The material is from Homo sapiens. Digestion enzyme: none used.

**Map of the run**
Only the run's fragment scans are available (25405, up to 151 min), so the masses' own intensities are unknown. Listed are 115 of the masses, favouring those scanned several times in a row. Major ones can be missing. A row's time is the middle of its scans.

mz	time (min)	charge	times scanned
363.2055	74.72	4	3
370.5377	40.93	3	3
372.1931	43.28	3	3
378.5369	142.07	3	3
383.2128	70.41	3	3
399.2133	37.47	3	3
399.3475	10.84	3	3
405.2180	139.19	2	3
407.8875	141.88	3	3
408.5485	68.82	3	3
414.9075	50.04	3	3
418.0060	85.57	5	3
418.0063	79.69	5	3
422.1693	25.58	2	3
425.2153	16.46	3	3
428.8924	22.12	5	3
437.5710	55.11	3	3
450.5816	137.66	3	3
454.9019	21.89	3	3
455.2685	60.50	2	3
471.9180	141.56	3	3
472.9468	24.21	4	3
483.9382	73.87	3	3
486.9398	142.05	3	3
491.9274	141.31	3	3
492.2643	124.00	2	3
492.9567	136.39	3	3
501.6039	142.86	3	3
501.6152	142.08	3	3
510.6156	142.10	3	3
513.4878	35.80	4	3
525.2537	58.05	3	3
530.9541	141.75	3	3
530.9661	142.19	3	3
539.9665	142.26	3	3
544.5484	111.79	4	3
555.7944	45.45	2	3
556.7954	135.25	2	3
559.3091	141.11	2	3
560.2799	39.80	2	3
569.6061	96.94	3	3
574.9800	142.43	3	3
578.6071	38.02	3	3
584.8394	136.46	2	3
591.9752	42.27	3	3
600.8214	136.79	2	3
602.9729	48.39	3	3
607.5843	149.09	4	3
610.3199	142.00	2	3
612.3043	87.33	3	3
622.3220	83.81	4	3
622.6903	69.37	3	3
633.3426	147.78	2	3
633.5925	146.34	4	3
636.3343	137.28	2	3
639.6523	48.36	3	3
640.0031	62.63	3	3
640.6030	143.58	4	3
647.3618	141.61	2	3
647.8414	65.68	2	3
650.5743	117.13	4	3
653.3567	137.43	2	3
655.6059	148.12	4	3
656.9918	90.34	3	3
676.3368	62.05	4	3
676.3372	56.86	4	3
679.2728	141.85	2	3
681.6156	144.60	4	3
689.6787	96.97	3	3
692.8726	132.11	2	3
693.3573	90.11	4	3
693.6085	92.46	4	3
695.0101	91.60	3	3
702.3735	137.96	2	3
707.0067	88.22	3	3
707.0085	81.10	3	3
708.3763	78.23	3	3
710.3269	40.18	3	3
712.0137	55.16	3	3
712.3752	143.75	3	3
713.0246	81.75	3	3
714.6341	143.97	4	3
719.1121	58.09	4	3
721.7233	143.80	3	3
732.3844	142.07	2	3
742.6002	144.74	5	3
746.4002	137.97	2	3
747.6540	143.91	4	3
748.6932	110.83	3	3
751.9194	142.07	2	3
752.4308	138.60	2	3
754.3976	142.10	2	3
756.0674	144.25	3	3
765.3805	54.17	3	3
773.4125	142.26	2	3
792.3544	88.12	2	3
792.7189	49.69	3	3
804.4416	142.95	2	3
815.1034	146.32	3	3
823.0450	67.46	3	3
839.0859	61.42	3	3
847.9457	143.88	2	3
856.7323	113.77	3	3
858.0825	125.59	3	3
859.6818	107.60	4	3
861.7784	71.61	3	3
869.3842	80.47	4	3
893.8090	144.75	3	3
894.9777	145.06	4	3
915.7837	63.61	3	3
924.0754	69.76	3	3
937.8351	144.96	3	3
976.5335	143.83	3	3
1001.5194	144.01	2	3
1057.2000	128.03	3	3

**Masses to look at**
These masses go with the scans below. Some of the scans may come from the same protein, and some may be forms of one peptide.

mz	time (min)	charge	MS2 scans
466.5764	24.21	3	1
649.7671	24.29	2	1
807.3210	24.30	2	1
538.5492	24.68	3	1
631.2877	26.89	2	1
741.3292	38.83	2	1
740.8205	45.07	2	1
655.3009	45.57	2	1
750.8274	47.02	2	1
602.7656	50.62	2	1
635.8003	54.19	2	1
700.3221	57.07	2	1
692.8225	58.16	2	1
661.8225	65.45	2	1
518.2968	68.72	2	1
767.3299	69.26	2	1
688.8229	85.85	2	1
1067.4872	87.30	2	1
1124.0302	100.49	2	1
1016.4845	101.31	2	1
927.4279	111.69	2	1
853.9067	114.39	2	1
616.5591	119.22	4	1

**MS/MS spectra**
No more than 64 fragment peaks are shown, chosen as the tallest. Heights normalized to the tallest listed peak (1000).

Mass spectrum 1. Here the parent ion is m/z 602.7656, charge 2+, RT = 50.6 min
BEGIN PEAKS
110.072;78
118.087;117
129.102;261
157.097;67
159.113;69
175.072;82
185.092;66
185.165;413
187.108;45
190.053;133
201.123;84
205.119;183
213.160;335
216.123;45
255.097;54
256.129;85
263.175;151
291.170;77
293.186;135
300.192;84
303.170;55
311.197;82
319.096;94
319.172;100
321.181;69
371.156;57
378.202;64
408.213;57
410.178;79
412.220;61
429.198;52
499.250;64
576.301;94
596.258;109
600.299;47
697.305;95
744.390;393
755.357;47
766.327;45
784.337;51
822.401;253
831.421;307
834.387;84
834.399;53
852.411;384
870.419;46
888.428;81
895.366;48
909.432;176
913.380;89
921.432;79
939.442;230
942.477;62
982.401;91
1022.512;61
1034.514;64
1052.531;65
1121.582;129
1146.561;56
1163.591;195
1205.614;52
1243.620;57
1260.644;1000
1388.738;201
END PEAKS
Peak labels: {"H immonium": 110.072, "y1+": 118.087, "y2-H2O+": 187.108, "y2+": 205.119, "b5+": 410.178, "b6+": 596.258, "b7+": 697.305, "b8-H2O+": 766.327, "b8+": 784.337, "b9-H2O+": 895.366, "b9+": 913.380, "b10-H2O+": 982.401}
Putative IDs:
1. GSAGHWTSESSV (strong)
Protein: Fibrinogen alpha chain (FGA, P02671)

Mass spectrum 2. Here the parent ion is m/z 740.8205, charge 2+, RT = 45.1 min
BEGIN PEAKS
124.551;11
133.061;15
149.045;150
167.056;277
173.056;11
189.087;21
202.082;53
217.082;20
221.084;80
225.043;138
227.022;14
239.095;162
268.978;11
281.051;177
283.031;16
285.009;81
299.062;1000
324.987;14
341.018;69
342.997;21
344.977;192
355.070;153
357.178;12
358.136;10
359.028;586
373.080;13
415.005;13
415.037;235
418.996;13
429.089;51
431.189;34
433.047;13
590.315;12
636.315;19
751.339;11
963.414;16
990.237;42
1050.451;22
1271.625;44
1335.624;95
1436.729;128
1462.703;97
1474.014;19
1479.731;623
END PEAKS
Peak labels: {"y1+": 133.061, "y2-NH3+": 173.056, "a2+": 189.087, "b2+": 217.082, "y5+": 431.189, "b7+": 751.339, "b9+": 963.414, "b10+": 1050.451}
Putative IDs:
1. SESGSFRPDSPGSGN (strong)
Protein: Fibrinogen alpha chain (FGA, P02671)

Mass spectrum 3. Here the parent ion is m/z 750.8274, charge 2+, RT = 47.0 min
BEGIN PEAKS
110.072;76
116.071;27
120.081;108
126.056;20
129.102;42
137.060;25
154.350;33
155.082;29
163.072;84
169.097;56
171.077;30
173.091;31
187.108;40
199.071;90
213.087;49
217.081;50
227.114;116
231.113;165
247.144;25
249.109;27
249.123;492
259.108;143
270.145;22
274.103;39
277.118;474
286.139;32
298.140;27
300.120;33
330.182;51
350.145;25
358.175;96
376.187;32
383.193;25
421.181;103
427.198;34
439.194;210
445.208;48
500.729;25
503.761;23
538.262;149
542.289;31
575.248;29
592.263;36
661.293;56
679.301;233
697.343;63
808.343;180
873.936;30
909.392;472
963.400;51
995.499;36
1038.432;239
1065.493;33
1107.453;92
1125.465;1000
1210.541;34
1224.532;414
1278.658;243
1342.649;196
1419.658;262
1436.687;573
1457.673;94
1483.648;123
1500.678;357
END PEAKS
Peak labels: {"F immonium": 120.081, "y2+": 163.072, "internal-VS-H2O": 169.097, "internal-VS": 187.108, "internal-SE-H2O": 199.071, "internal-SE": 217.081, "internal-FV": 247.144, "a2+": 249.123, "b2-H2O+": 259.108, "y3-H2O+": 274.103, "b2+": 277.118, "b3-H2O+": 358.175, "b3+": 376.187, "b4-H2O+": 445.208, "b5+": 592.263, "y7-H2O+": 661.293, "y7+": 679.301, "y8+": 808.343, "b8+": 909.392, "y10+": 1038.432, "b9+": 1065.493, "y11-H2O+": 1107.453, "y11+": 1125.465, "y12+": 1224.532}
Putative IDs:
1. EFVSETESRGSESG (very strong)
Protein: Fibrinogen alpha chain (FGA, P02671)

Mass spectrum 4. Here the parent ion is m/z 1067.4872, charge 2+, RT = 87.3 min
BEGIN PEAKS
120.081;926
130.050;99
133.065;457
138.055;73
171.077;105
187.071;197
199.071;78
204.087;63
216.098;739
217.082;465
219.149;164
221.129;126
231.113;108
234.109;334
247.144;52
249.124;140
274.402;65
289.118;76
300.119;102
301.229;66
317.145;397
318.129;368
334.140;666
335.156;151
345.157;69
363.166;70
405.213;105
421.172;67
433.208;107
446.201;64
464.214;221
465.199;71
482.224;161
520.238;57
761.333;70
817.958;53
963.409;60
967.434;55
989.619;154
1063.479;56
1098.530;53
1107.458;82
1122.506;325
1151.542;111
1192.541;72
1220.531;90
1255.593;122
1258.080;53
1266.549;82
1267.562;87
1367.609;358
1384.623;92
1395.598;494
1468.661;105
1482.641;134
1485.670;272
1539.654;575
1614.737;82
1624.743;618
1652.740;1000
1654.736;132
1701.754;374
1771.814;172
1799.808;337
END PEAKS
Peak labels: {"F immonium": 120.081, "b2+": 187.071, "y2-H2O+": 216.098, "y2-NH3+": 217.082, "internal-FV-CO": 219.149, "internal-FT-CO": 221.129, "internal-FT-H2O": 231.113, "y2+": 234.109, "internal-FV": 247.144, "internal-FT": 249.124, "y3-H2O+": 317.145, "y3-NH3+": 318.129, "b3+": 334.140, "y3+": 335.156, "internal-FTN-H2O": 345.157, "internal-FTN": 363.166, "a4+": 405.213, "b4+": 433.208, "y4-H2O+": 464.214, "y4-NH3+": 465.199, "y4+": 482.224, "b5+": 520.238, "b15-H2O++": 761.333, "b10+": 1122.506, "y11-NH3+": 1151.542, "y12+": 1255.593, "b12+": 1266.549, "b12+ isotope": 1267.562, "y13-NH3+": 1367.609, "y13+": 1384.623, "b13+": 1395.598, "y14-NH3+": 1468.661, "b14+": 1482.641, "y14+": 1485.670, "b15+": 1539.654, "y15+": 1614.737, "a16+": 1624.743, "b16+": 1652.740, "y16+": 1701.754, "a17+": 1771.814, "b17+": 1799.808}
Putative IDs:
1. GEFVSETESRGSESGIFTNT (very strong)
Protein: Fibrinogen alpha chain (FGA, P02671)

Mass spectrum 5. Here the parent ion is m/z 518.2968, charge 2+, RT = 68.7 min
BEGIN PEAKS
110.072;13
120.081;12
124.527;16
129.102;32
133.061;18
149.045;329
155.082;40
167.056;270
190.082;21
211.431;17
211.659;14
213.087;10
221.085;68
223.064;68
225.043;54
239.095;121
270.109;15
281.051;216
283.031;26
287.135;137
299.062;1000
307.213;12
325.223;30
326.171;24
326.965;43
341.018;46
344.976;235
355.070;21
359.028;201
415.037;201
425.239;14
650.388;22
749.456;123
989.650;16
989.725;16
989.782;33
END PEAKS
Peak labels: {"y1+": 133.061, "y2+": 190.082, "y3-NH3+": 270.109, "y3+": 287.135, "b3-H2O+": 307.213, "b3+": 325.223, "b6+": 650.388, "b7+": 749.456}
Putative IDs:
1. KPVPDLVPGN (strong)
Protein: Fibrinogen alpha chain (FGA, P02671)

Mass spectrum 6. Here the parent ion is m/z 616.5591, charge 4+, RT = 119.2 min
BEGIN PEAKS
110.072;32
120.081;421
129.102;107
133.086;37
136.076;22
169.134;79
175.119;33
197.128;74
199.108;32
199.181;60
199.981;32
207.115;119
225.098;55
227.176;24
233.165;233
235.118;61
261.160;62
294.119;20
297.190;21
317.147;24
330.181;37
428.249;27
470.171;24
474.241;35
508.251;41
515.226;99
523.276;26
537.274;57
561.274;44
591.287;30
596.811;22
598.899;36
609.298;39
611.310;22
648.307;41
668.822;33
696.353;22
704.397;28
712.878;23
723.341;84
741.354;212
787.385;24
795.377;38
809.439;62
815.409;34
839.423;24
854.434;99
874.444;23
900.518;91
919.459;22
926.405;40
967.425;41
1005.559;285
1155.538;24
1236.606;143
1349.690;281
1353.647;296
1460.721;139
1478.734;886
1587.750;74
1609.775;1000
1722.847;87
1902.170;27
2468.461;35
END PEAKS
Peak labels: {"H immonium": 110.072, "F immonium": 120.081, "y1+": 175.119, "internal-IL-CO": 199.181, "b2+": 225.098, "internal-IL": 227.176, "b3-H2O+": 294.119, "internal-TTN": 317.147, "y4+": 474.241, "b5-H2O+": 508.251, "y5+": 561.274, "b6-H2O+": 609.298, "y6+": 648.307, "b7-H2O+": 723.341, "b7+": 741.354, "y7+": 795.377, "b8+": 854.434, "y9+": 967.425, "y11+": 1236.606, "y12+": 1349.690, "y13-H2O+": 1460.721, "y13+": 1478.734, "y14+": 1609.775, "y15+": 1722.847}
Putative IDs:
1. SHSLTTNIMEILRGDFSSANNR (very strong)
Protein: Fibrinogen alpha chain (FGA, P02671)

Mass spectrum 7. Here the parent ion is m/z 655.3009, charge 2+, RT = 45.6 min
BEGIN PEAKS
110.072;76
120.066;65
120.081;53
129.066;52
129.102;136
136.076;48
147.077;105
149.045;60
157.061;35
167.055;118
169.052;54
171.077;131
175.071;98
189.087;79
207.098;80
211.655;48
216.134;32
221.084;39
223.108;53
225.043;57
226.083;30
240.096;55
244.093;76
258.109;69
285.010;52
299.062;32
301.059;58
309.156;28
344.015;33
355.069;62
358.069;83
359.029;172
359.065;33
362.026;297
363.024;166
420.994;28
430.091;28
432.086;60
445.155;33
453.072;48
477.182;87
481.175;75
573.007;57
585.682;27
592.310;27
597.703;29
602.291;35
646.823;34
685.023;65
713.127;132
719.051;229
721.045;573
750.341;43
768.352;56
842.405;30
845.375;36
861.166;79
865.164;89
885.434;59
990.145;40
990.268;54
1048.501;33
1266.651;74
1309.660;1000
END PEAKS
Peak labels: {"y1+": 120.066, "F immonium": 120.081, "Y immonium": 136.076, "a2+": 147.077, "b2-H2O+": 157.061, "b2+": 175.071, "y2-H2O+": 189.087, "y2+": 207.098, "b3-H2O+": 244.093, "b7-H2O+": 750.341, "b7+": 768.352, "y8+": 885.434, "y9+": 1048.501}
Putative IDs:
1. SSSYSKQFTSST (strong)
Protein: Fibrinogen alpha chain (FGA, P02671)

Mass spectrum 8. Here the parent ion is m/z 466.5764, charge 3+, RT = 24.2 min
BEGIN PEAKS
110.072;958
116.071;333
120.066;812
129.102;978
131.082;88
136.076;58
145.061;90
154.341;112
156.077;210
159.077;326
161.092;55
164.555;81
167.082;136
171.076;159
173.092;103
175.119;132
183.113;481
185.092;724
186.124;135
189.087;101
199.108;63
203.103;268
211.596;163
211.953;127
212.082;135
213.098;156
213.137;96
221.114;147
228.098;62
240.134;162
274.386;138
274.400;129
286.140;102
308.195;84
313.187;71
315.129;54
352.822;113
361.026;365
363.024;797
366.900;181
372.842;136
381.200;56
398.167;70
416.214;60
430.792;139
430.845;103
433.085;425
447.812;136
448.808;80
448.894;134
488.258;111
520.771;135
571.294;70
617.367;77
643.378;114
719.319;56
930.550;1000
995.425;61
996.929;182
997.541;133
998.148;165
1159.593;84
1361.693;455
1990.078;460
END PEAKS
Peak labels: {"y1+": 120.066, "a2+": 131.082, "b2+": 159.077, "y2-H2O+": 203.103, "y2+": 221.114, "b6-H2O++": 313.187, "b4+": 416.214, "b10++": 488.258, "b6+": 643.378, "b12-H2O+": 1159.593}
Putative IDs:
1. TGKEKVTSGSTTTT (strong)
Protein: Fibrinogen alpha chain (FGA, P02671)

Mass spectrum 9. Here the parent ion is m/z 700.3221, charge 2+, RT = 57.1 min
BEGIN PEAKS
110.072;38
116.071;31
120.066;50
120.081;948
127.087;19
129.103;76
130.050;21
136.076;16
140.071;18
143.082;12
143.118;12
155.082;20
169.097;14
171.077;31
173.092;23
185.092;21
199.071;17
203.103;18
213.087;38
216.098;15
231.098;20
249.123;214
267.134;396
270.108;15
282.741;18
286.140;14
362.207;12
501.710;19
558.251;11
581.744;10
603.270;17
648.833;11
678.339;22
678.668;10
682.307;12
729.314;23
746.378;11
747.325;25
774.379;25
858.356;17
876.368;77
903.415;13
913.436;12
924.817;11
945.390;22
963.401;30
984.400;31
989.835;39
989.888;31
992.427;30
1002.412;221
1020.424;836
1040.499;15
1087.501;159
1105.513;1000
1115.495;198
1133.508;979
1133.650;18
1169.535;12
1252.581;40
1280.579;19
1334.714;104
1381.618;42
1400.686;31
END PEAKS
Peak labels: {"y1+": 120.066, "F immonium": 120.081, "a2+": 203.103, "b2-H2O+": 213.087, "b2+": 231.098, "y2-H2O+": 249.123, "y2+": 267.134, "y3-H2O+": 362.207, "b10-H2O++": 501.710, "b11-H2O++": 558.251, "b5+": 603.270, "b7-H2O+": 729.314, "b7+": 747.325, "b8-H2O+": 858.356, "b8+": 876.368, "b9-H2O+": 945.390, "b9+": 963.401, "a10+": 992.427, "b10-H2O+": 1002.412, "b10+": 1020.424, "y10+": 1040.499, "a11+": 1105.513, "b11-H2O+": 1115.495, "b11+": 1133.508, "y11+": 1169.535, "y12-H2O+": 1252.581, "b12+": 1280.579}
Putative IDs:
1. ETESRGSESGIFT (very strong)
Protein: Fibrinogen alpha chain (FGA, P02671)

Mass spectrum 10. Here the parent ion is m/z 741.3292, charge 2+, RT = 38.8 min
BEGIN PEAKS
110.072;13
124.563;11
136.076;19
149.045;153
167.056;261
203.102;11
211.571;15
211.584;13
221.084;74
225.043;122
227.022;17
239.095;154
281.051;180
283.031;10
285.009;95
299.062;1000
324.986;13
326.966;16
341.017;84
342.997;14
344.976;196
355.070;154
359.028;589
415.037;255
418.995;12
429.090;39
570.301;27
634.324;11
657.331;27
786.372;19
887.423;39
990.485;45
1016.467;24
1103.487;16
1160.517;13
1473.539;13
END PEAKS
Peak labels: {"Y immonium": 136.076, "y2+": 203.102, "y5+": 570.301, "y6+": 657.331, "y7+": 786.372, "y8+": 887.423, "y9+": 1016.467, "y10+": 1103.487, "y11+": 1160.517}
Putative IDs:
1. YGTGSETESPRNPS (strong)
Protein: Fibrinogen alpha chain (FGA, P02671)

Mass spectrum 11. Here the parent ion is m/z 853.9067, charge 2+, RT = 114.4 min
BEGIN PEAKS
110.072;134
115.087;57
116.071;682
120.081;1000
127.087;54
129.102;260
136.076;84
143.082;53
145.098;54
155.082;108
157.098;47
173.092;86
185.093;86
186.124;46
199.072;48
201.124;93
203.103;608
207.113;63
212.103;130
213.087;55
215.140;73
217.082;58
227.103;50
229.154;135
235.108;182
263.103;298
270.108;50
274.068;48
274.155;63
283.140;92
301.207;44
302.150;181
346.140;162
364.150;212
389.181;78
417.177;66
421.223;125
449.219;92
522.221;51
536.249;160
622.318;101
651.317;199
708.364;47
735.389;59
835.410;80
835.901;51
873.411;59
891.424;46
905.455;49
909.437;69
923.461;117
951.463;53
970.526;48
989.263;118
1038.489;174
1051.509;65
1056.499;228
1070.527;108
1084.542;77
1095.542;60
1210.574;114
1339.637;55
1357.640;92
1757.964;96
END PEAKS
Peak labels: {"y1+": 116.071, "F immonium": 120.081, "internal-PG-CO": 127.087, "internal-TA-CO": 145.098, "internal-PG": 155.082, "internal-TA": 173.092, "y2-H2O+": 185.093, "internal-GK": 186.124, "internal-DT-H2O": 199.072, "y2+": 203.103, "internal-DT": 217.082, "a2+": 235.108, "b2+": 263.103, "internal-FPG": 302.150, "b3-H2O+": 346.140, "b3+": 364.150, "b4-H2O+": 417.177, "internal-FPGF": 449.219, "b5+": 522.221, "y5-H2O+": 536.249, "y6+": 651.317, "b9-H2O+": 891.424, "b9+": 909.437, "b10-H2O+": 1038.489, "b10+": 1056.499, "y10+": 1084.542, "b12+": 1210.574, "b13-H2O+": 1339.637, "b13+": 1357.640}
Putative IDs:
1. FDTASTGKTFPGFFSP (very strong)
Protein: Fibrinogen alpha chain (FGA, P02671)

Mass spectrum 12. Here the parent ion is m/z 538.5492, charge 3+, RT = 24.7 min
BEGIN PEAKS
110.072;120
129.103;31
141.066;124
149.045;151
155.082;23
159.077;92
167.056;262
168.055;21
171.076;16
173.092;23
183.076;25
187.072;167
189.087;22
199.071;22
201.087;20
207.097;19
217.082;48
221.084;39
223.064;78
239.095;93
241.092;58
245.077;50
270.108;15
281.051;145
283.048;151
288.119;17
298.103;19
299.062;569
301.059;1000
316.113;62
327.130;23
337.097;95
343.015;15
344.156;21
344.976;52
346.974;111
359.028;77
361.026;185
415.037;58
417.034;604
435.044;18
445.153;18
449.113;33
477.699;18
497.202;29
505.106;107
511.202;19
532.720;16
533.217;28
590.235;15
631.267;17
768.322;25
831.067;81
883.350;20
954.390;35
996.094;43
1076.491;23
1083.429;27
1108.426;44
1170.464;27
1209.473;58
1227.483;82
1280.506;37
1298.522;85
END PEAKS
Peak labels: {"H immonium": 110.072, "a2+": 159.077, "b2+": 187.072, "y2-H2O+": 189.087, "y2+": 207.097, "a3+": 288.119, "b3-H2O+": 298.103, "b3+": 316.113, "y3+": 344.156, "y9++": 477.699, "y10-H2O++": 533.217, "y6+": 631.267, "y7+": 768.322, "y8+": 883.350, "y9+": 954.390, "y10+": 1083.429, "y11+": 1170.464, "y12-H2O+": 1209.473, "y12+": 1227.483, "y13-H2O+": 1280.506, "y13+": 1298.522}
Putative IDs:
1. ADEAGSEADHEGTHST (very strong)
Protein: Fibrinogen alpha chain (FGA, P02671)

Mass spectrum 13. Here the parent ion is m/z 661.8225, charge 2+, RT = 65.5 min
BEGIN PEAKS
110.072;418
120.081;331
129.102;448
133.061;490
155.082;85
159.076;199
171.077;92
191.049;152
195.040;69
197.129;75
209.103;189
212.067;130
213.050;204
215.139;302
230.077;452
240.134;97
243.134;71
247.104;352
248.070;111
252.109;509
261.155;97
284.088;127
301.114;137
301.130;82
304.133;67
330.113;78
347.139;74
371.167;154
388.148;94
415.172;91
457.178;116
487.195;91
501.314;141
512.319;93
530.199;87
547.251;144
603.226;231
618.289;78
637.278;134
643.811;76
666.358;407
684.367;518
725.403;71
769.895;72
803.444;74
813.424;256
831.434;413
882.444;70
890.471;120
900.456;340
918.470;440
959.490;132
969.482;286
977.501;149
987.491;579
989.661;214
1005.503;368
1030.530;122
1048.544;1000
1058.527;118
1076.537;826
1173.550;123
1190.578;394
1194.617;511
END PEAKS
Peak labels: {"F immonium": 120.081, "y1+": 133.061, "internal-SA": 159.076, "a2+": 215.139, "y2-NH3+": 230.077, "b2+": 243.134, "y2+": 247.104, "y3-NH3+": 301.114, "y4-NH3+": 388.148, "b4+": 512.319, "b6-H2O+": 666.358, "b6+": 684.367, "a7+": 803.444, "b7-H2O+": 813.424, "b7+": 831.434, "a8+": 890.471, "b8-H2O+": 900.456, "b8+": 918.470, "a9+": 977.501, "b9-H2O+": 987.491, "b9+": 1005.503, "a10+": 1048.544, "b10-H2O+": 1058.527, "b10+": 1076.537, "b11-NH3+": 1173.550, "b11+": 1190.578}
Putative IDs:
1. EILRGDFSSANN (very strong)
Protein: Fibrinogen alpha chain (FGA, P02671)

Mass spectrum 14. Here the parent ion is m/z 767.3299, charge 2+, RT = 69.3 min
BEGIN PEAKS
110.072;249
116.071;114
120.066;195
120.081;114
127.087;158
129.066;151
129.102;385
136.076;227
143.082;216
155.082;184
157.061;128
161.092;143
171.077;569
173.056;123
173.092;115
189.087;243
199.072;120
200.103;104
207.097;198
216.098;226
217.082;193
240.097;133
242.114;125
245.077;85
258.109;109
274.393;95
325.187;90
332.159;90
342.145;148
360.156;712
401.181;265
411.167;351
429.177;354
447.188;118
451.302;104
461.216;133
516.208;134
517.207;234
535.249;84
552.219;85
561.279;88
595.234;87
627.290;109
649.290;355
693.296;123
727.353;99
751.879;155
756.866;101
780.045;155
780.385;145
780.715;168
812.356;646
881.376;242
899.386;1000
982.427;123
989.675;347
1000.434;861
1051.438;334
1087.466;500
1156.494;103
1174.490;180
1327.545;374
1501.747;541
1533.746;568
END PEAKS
Peak labels: {"y1+": 120.066, "F immonium": 120.081, "Y immonium": 136.076, "internal-GD": 173.056, "y2-H2O+": 189.087, "y2+": 207.097, "a3+": 332.159, "b3-H2O+": 342.145, "b3+": 360.156, "b4-H2O+": 429.177, "b4+": 447.188, "b5-H2O+": 516.208, "y5+": 535.249, "y6+": 649.290, "y7+": 812.356, "y8-H2O+": 881.376, "y8+": 899.386, "y9-H2O+": 982.427, "y9+": 1000.434, "y10+": 1087.466, "y11-H2O+": 1156.494, "y11+": 1174.490, "b12+": 1327.545}
Putative IDs:
1. [-17.0265]-QFTSSTSYNRGDST (very strong)
Protein: Fibrinogen alpha chain (FGA, P02671)

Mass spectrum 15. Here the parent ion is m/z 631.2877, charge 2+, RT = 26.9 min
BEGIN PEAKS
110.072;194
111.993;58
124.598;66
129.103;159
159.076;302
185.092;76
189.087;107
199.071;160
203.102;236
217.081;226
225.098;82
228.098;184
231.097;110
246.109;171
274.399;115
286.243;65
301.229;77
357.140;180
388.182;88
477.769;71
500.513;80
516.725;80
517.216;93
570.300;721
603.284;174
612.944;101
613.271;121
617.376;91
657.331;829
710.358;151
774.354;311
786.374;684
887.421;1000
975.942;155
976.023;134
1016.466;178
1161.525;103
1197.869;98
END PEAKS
Relative to scan 10, this peptide measures about 220.08 Da lighter. Recurring here: scan 10's y2+, y5+, y6+, y7+, y8+ and y9+.
Peak labels: {"b2+": 159.076, "y2-H2O+": 185.092, "internal-SE-CO": 189.087, "internal-SE-H2O": 199.071, "y2+": 203.102, "internal-SE": 217.081, "b3-H2O+": 228.098, "internal-ET": 231.097, "b3+": 246.109, "b4-H2O+": 357.140, "y5+": 570.300, "y6+": 657.331, "y7+": 786.374, "y8+": 887.421, "y9+": 1016.466}
Putative IDs:
1. TGSETESPRNPS (very strong)
Protein: Fibrinogen alpha chain (FGA, P02671)

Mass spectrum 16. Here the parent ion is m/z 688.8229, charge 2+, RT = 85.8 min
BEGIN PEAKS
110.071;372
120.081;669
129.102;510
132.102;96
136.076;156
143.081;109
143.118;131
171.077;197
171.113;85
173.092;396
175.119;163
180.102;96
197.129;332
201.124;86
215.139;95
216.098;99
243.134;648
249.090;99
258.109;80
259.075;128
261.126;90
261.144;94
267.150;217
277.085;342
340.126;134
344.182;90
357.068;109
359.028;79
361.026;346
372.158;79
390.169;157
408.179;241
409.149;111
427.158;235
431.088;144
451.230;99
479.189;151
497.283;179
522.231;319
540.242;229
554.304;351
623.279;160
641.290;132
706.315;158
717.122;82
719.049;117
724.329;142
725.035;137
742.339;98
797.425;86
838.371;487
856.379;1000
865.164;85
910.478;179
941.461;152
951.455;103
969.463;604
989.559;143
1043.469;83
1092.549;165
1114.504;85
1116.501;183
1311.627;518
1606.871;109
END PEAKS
Peak labels: {"H immonium": 110.071, "y1+": 132.102, "internal-LT-H2O": 197.129, "internal-SL": 201.124, "internal-LT": 215.139, "internal-TN": 216.098, "y2-H2O+": 243.134, "internal-M[+15.9949]E-CO": 249.090, "internal-M[+15.9949]E-H2O": 259.075, "internal-IM[+15.9949]": 261.126, "y2+": 261.144, "internal-M[+15.9949]E": 277.085, "b3+": 340.126, "y3-CH4SO+": 344.182, "y3-H2O+": 390.169, "y3+": 408.179, "b4-H2O+": 409.149, "b4+": 427.158, "b5-H2O+": 522.231, "b5+": 540.242, "b11++": 623.279, "b6+": 641.290, "b7-H2O+": 724.329, "b7+": 742.339, "b8-H2O+": 838.371, "b8+": 856.379, "b9-H2O+": 951.455, "b9+": 969.463, "b10+": 1116.501}
Putative IDs:
1. DSHSLTTNIM[+15.9949]EI (very strong)
Protein: Fibrinogen alpha chain (FGA, P02671)

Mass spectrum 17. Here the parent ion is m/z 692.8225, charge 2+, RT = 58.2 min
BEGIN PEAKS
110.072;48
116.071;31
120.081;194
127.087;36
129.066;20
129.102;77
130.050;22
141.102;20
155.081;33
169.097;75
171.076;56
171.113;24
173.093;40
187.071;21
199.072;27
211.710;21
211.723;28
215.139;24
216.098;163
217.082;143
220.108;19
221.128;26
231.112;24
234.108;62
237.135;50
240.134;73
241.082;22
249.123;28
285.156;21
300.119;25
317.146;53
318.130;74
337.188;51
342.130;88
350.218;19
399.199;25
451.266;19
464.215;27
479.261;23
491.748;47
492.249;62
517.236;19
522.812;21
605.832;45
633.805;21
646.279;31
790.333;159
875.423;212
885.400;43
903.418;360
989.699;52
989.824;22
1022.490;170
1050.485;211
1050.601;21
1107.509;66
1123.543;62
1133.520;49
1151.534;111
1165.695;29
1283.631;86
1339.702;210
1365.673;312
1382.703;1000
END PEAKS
Compared with scan 4, this peptide measures about 749.33 Da lighter. Shared peaks include that scan's y2+. Shifted by that mass: scan 4's b13+ to 646.279 (b6+ here), b15+ to 790.333 (b8+ here), b16+ to 903.418 (b9+ here), b17+ to 1050.485 (b10+ here).
Peak labels: {"F immonium": 120.081, "b2-H2O+": 199.072, "y2-H2O+": 216.098, "b2+": 217.082, "y2+": 234.108, "y3-H2O+": 317.146, "y3-NH3+": 318.130, "y4-H2O+": 464.215, "b5+": 517.236, "b6+": 646.279, "b8+": 790.333, "a9+": 875.423, "b9-H2O+": 885.400, "b9+": 903.418, "a10+": 1022.490, "b10+": 1050.485, "a11+": 1123.543, "b11-H2O+": 1133.520, "b11+": 1151.534}
Putative IDs:
1. ESRGSESGIFTNT (very strong)
Protein: Fibrinogen alpha chain (FGA, P02671)

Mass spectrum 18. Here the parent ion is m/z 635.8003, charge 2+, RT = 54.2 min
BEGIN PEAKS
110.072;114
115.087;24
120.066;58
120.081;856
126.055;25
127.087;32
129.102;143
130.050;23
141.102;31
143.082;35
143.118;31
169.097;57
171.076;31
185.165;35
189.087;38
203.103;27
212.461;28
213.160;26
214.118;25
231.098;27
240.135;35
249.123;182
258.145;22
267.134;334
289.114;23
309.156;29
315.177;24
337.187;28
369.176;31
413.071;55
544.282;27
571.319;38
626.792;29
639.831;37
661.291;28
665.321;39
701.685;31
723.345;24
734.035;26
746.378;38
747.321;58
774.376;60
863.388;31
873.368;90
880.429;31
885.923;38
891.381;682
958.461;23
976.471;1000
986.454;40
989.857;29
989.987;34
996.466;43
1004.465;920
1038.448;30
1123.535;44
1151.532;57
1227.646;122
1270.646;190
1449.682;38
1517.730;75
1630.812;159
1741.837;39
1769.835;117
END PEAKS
Against scan 9, the neutral mass is about 129.04 Da lighter. The peaks in common include scan 9's y1+ and y2+. Shifted by that mass: scan 9's b8+ to 747.321 (b7+ here), b10+ to 891.381 (b9+ here), b11+ to 1004.465 (b10+ here), b12+ to 1151.532 (b11+ here).
Peak labels: {"y1+": 120.066, "F immonium": 120.081, "a2+": 203.103, "b2+": 231.098, "internal-SGI-H2O": 240.135, "y2-H2O+": 249.123, "internal-SGI": 258.145, "y2+": 267.134, "precursor-H2O++": 626.792, "b7+": 747.321, "a9+": 863.388, "b9-H2O+": 873.368, "b9+": 891.381, "a10+": 976.471, "b10-H2O+": 986.454, "b10+": 1004.465, "a11+": 1123.535, "b11+": 1151.532}
Putative IDs:
1. TESRGSESGIFT (strong)
Protein: Fibrinogen alpha chain (FGA, P02671)

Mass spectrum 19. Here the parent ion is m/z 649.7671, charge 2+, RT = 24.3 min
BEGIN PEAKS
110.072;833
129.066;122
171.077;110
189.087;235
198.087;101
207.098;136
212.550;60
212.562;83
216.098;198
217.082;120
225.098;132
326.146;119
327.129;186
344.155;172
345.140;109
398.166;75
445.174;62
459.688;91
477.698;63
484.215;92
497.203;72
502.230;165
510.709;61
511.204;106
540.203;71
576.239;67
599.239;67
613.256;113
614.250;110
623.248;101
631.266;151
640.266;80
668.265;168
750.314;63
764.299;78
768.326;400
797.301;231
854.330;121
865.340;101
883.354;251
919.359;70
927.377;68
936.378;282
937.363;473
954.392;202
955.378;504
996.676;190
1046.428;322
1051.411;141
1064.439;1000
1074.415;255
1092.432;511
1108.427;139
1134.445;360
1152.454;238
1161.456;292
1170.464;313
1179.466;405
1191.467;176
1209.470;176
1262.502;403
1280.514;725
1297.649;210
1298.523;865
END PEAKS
Relative to scan 12, the neutral mass is about 315.11 Da lighter. The peaks in common include scan 12's y2+, y3+, y6+, y7+, y8+, y9+, y9++ and y11+.
Peak labels: {"H immonium": 110.072, "b2+": 129.066, "y2-H2O+": 189.087, "b3-H2O+": 198.087, "y2+": 207.098, "b3+": 216.098, "internal-SE": 217.082, "internal-HS": 225.098, "y3-H2O+": 326.146, "b4-H2O+": 327.129, "y3+": 344.155, "b4+": 345.140, "b5-H2O+": 398.166, "y9++": 477.698, "y5-H2O+": 484.215, "y5+": 502.230, "y6-H2O+": 613.256, "y12++": 614.250, "y6+": 631.266, "a7+": 640.266, "b7+": 668.265, "y7-H2O+": 750.314, "y7+": 768.326, "b8+": 797.301, "b9+": 854.330, "y8-H2O+": 865.340, "y8+": 883.354, "a10+": 927.377, "y9-H2O+": 936.378, "b10-H2O+": 937.363, "y9+": 954.392, "b10+": 955.378, "a11+": 1064.439, "b11-H2O+": 1074.415, "b11+": 1092.432, "y11-H2O+": 1152.454, "b12-H2O+": 1161.456, "y11+": 1170.464, "b12+": 1179.466, "y12-H2O+": 1209.470, "precursor+": 1298.523}
Putative IDs:
1. AGSEADHEGTHST (very strong)
Protein: Fibrinogen alpha chain (FGA, P02671)

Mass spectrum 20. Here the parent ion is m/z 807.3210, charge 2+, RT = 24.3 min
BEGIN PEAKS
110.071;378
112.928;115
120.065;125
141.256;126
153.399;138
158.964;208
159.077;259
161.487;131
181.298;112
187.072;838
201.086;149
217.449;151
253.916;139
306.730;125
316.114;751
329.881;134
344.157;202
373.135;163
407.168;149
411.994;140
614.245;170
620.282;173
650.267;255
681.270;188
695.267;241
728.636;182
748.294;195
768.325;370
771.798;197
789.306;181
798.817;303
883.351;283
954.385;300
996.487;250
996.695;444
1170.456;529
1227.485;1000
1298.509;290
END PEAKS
The same neutral mass as scan 12, in a different charge state and at about the same time. The peaks in common include that scan's b3+, y3+, y7+, y8+, y9+, y11+, y12+ and y13+.
Peak labels: {"H immonium": 110.071, "y1+": 120.065, "a2+": 159.077, "b2+": 187.072, "internal-EA": 201.086, "b3+": 316.114, "y3+": 344.157, "internal-DEAG": 373.135, "y12++": 614.245, "b14-H2O++": 695.267, "y7+": 768.325, "y15++": 771.798, "y8+": 883.351, "y9+": 954.385, "y11+": 1170.456, "y12+": 1227.485, "y13+": 1298.509}
Putative IDs:
1. ADEAGSEADHEGTHST (very strong)
Protein: Fibrinogen alpha chain (FGA, P02671)

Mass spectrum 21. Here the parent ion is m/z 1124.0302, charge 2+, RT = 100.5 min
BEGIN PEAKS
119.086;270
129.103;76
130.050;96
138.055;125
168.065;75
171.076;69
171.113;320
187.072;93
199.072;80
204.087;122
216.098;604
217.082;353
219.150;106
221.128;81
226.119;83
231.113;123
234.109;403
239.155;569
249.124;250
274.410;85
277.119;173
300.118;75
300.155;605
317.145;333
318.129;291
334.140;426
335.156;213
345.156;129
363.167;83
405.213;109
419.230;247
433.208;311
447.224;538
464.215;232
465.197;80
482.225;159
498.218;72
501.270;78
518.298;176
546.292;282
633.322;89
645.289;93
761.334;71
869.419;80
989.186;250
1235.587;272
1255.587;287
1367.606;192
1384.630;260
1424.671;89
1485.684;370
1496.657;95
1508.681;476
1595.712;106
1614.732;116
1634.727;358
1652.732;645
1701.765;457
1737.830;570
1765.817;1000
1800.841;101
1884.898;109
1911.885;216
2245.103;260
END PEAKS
Relative to scan 4, the neutral mass is about 113.09 Da heavier. Shared peaks include scan 4's y2+, y3+, y4+, y12+, y13+, y14+, y15+ and y16+. Shifted by that mass: scan 4's b2+ to 300.155 (b3+ here), b3+ to 447.224 (b4+ here), b4+ to 546.292 (b5+ here), b5+ to 633.322 (b6+ here), b10+ to 1235.587 (b11+ here).
Peak labels: {"b2+": 171.113, "internal-GE": 187.072, "y2-H2O+": 216.098, "y2-NH3+": 217.082, "internal-FT-CO": 221.128, "internal-FT-H2O": 231.113, "y2+": 234.109, "internal-FT": 249.124, "internal-EF": 277.119, "b3+": 300.155, "y3-H2O+": 317.145, "y3-NH3+": 318.129, "internal-GEF": 334.140, "y3+": 335.156, "internal-FTN-H2O": 345.156, "internal-FTN": 363.167, "internal-SGIF": 405.213, "a4+": 419.230, "internal-GEFV": 433.208, "b4+": 447.224, "y4-H2O+": 464.215, "y4-NH3+": 465.197, "y4+": 482.225, "a5+": 518.298, "b5+": 546.292, "b6+": 633.322, "b11+": 1235.587, "y12+": 1255.587, "y13-NH3+": 1367.606, "y13+": 1384.630, "y14+": 1485.684, "b14+": 1508.681, "b15+": 1595.712, "y15+": 1614.732, "b16-H2O+": 1634.727, "b16+": 1652.732, "y16+": 1701.765, "a17+": 1737.830, "b17+": 1765.817, "y17+": 1800.841}
Putative IDs:
1. LGEFVSETESRGSESGIFTNT (very strong)
Protein: Fibrinogen alpha chain (FGA, P02671)

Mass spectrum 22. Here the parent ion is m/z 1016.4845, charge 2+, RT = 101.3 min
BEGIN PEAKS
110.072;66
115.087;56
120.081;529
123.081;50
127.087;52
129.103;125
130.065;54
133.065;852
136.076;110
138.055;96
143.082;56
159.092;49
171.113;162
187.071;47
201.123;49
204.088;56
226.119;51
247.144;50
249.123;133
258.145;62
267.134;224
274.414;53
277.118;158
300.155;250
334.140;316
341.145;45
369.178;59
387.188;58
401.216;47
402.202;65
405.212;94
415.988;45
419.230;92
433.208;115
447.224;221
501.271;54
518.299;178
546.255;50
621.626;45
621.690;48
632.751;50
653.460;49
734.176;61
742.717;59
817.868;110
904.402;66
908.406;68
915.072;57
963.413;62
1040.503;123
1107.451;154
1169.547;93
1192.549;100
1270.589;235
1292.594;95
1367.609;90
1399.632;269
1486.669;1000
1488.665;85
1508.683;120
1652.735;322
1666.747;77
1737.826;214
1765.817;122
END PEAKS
Against scan 21, the neutral mass is about 215.09 Da lighter. The peaks in common include that scan's b2+, b3+, b4+, b14+, b16+ and b17+. Shifted by that mass: that scan's y4+ to 267.134 (y2+ here), y12+ to 1040.503 (y10+ here), y13+ to 1169.547 (y11+ here), y14+ to 1270.589 (y12+ here), y15+ to 1399.632 (y13+ here).
Peak labels: {"F immonium": 120.081, "b2+": 171.113, "internal-GE": 187.071, "internal-FV": 247.144, "y2-H2O+": 249.123, "internal-SGI": 258.145, "y2+": 267.134, "internal-EF": 277.118, "b3+": 300.155, "internal-GEF": 334.140, "internal-ESGI": 387.188, "internal-SGIF": 405.212, "y4-H2O+": 419.230, "internal-GEFV": 433.208, "b4+": 447.224, "b16-H2O++": 817.868, "y10+": 1040.503, "y11+": 1169.547, "y12+": 1270.589, "b12+": 1292.594, "y13+": 1399.632, "y14+": 1486.669, "b14+": 1508.683, "b16+": 1652.735, "a17+": 1737.826, "b17+": 1765.817}
Putative IDs:
1. LGEFVSETESRGSESGIFT (very strong)
Protein: Fibrinogen alpha chain (FGA, P02671)

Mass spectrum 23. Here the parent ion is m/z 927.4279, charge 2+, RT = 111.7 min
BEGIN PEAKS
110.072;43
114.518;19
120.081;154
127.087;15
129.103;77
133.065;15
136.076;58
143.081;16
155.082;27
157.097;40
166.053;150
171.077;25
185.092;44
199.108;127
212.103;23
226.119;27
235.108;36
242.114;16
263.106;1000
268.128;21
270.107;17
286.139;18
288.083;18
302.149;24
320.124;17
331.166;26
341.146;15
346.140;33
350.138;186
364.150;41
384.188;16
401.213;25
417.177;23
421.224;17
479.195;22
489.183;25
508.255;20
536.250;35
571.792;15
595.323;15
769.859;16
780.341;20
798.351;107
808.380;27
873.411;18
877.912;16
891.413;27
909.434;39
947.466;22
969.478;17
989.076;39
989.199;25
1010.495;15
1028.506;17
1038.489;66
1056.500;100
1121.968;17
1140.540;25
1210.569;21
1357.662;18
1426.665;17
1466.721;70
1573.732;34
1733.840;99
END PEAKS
Against scan 11, the neutral mass is about 147.04 Da heavier. Recurring here: that scan's b2+, b3+, b9+, b10+ and b12+. Moved by the same mass: scan 11's y2+ to 350.138 (y3+ here), y6+ to 798.351 (y7+ here).
Peak labels: {"F immonium": 120.081, "internal-PG-CO": 127.087, "internal-PG": 155.082, "internal-SP-CO": 157.097, "y1+": 166.053, "internal-SP": 185.092, "y2-CH4SO+": 199.108, "a2+": 235.108, "b2+": 263.106, "y3-CH4SO+": 286.139, "internal-FPG": 302.149, "b3-H2O+": 346.140, "y3+": 350.138, "b3+": 364.150, "b4-H2O+": 417.177, "y4-H2O+": 479.195, "internal-PGFFS": 536.250, "y7-H2O+": 780.341, "y7+": 798.351, "b8+": 808.380, "b9-H2O+": 891.413, "b9+": 909.434, "a10+": 1028.506, "b10-H2O+": 1038.489, "b10+": 1056.500, "b12+": 1210.569, "b15-H2O+": 1573.732}
Putative IDs:
1. FDTASTGKTFPGFFSPM[+15.9949] (very strong)
Protein: Fibrinogen alpha chain (FGA, P02671)

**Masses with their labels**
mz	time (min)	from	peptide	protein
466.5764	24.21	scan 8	TGKEKVTSGSTTTT	FGA
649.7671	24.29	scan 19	AGSEADHEGTHST	FGA
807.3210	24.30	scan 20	ADEAGSEADHEGTHST	FGA
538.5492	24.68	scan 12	ADEAGSEADHEGTHST	FGA
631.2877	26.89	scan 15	TGSETESPRNPS	FGA
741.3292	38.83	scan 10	YGTGSETESPRNPS	FGA
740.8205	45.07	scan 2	SESGSFRPDSPGSGN	FGA
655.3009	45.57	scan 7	SSSYSKQFTSST	FGA
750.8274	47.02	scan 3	EFVSETESRGSESG	FGA
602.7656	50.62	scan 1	GSAGHWTSESSV	FGA
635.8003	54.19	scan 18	TESRGSESGIFT	FGA
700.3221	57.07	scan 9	ETESRGSESGIFT	FGA
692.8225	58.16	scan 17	ESRGSESGIFTNT	FGA
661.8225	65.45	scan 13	EILRGDFSSANN	FGA
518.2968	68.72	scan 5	KPVPDLVPGN	FGA
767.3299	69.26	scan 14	[-17.0265]-QFTSSTSYNRGDST	FGA
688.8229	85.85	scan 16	DSHSLTTNIM[+15.9949]EI	FGA
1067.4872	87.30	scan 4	GEFVSETESRGSESGIFTNT	FGA
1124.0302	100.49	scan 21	LGEFVSETESRGSESGIFTNT	FGA
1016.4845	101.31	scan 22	LGEFVSETESRGSESGIFT	FGA
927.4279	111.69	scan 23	FDTASTGKTFPGFFSPM[+15.9949]	FGA
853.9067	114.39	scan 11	FDTASTGKTFPGFFSP	FGA
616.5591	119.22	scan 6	SHSLTTNIMEILRGDFSSANNR	FGA

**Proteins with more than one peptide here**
- Scans 1, 2, 3, 4, 5, 6, 7, 8, 9, 10, 11, 12, 13, 14, 15, 16, 17, 18, 19, 20, 21, 22 and 23: 22 peptides of Fibrinogen alpha chain (FGA, P02671). These scans cover residues 101-123, 227-236, 277-290, 368-379, 388-402, 444-457, 520-557, 576-595 and 604-619 of its 866 residues.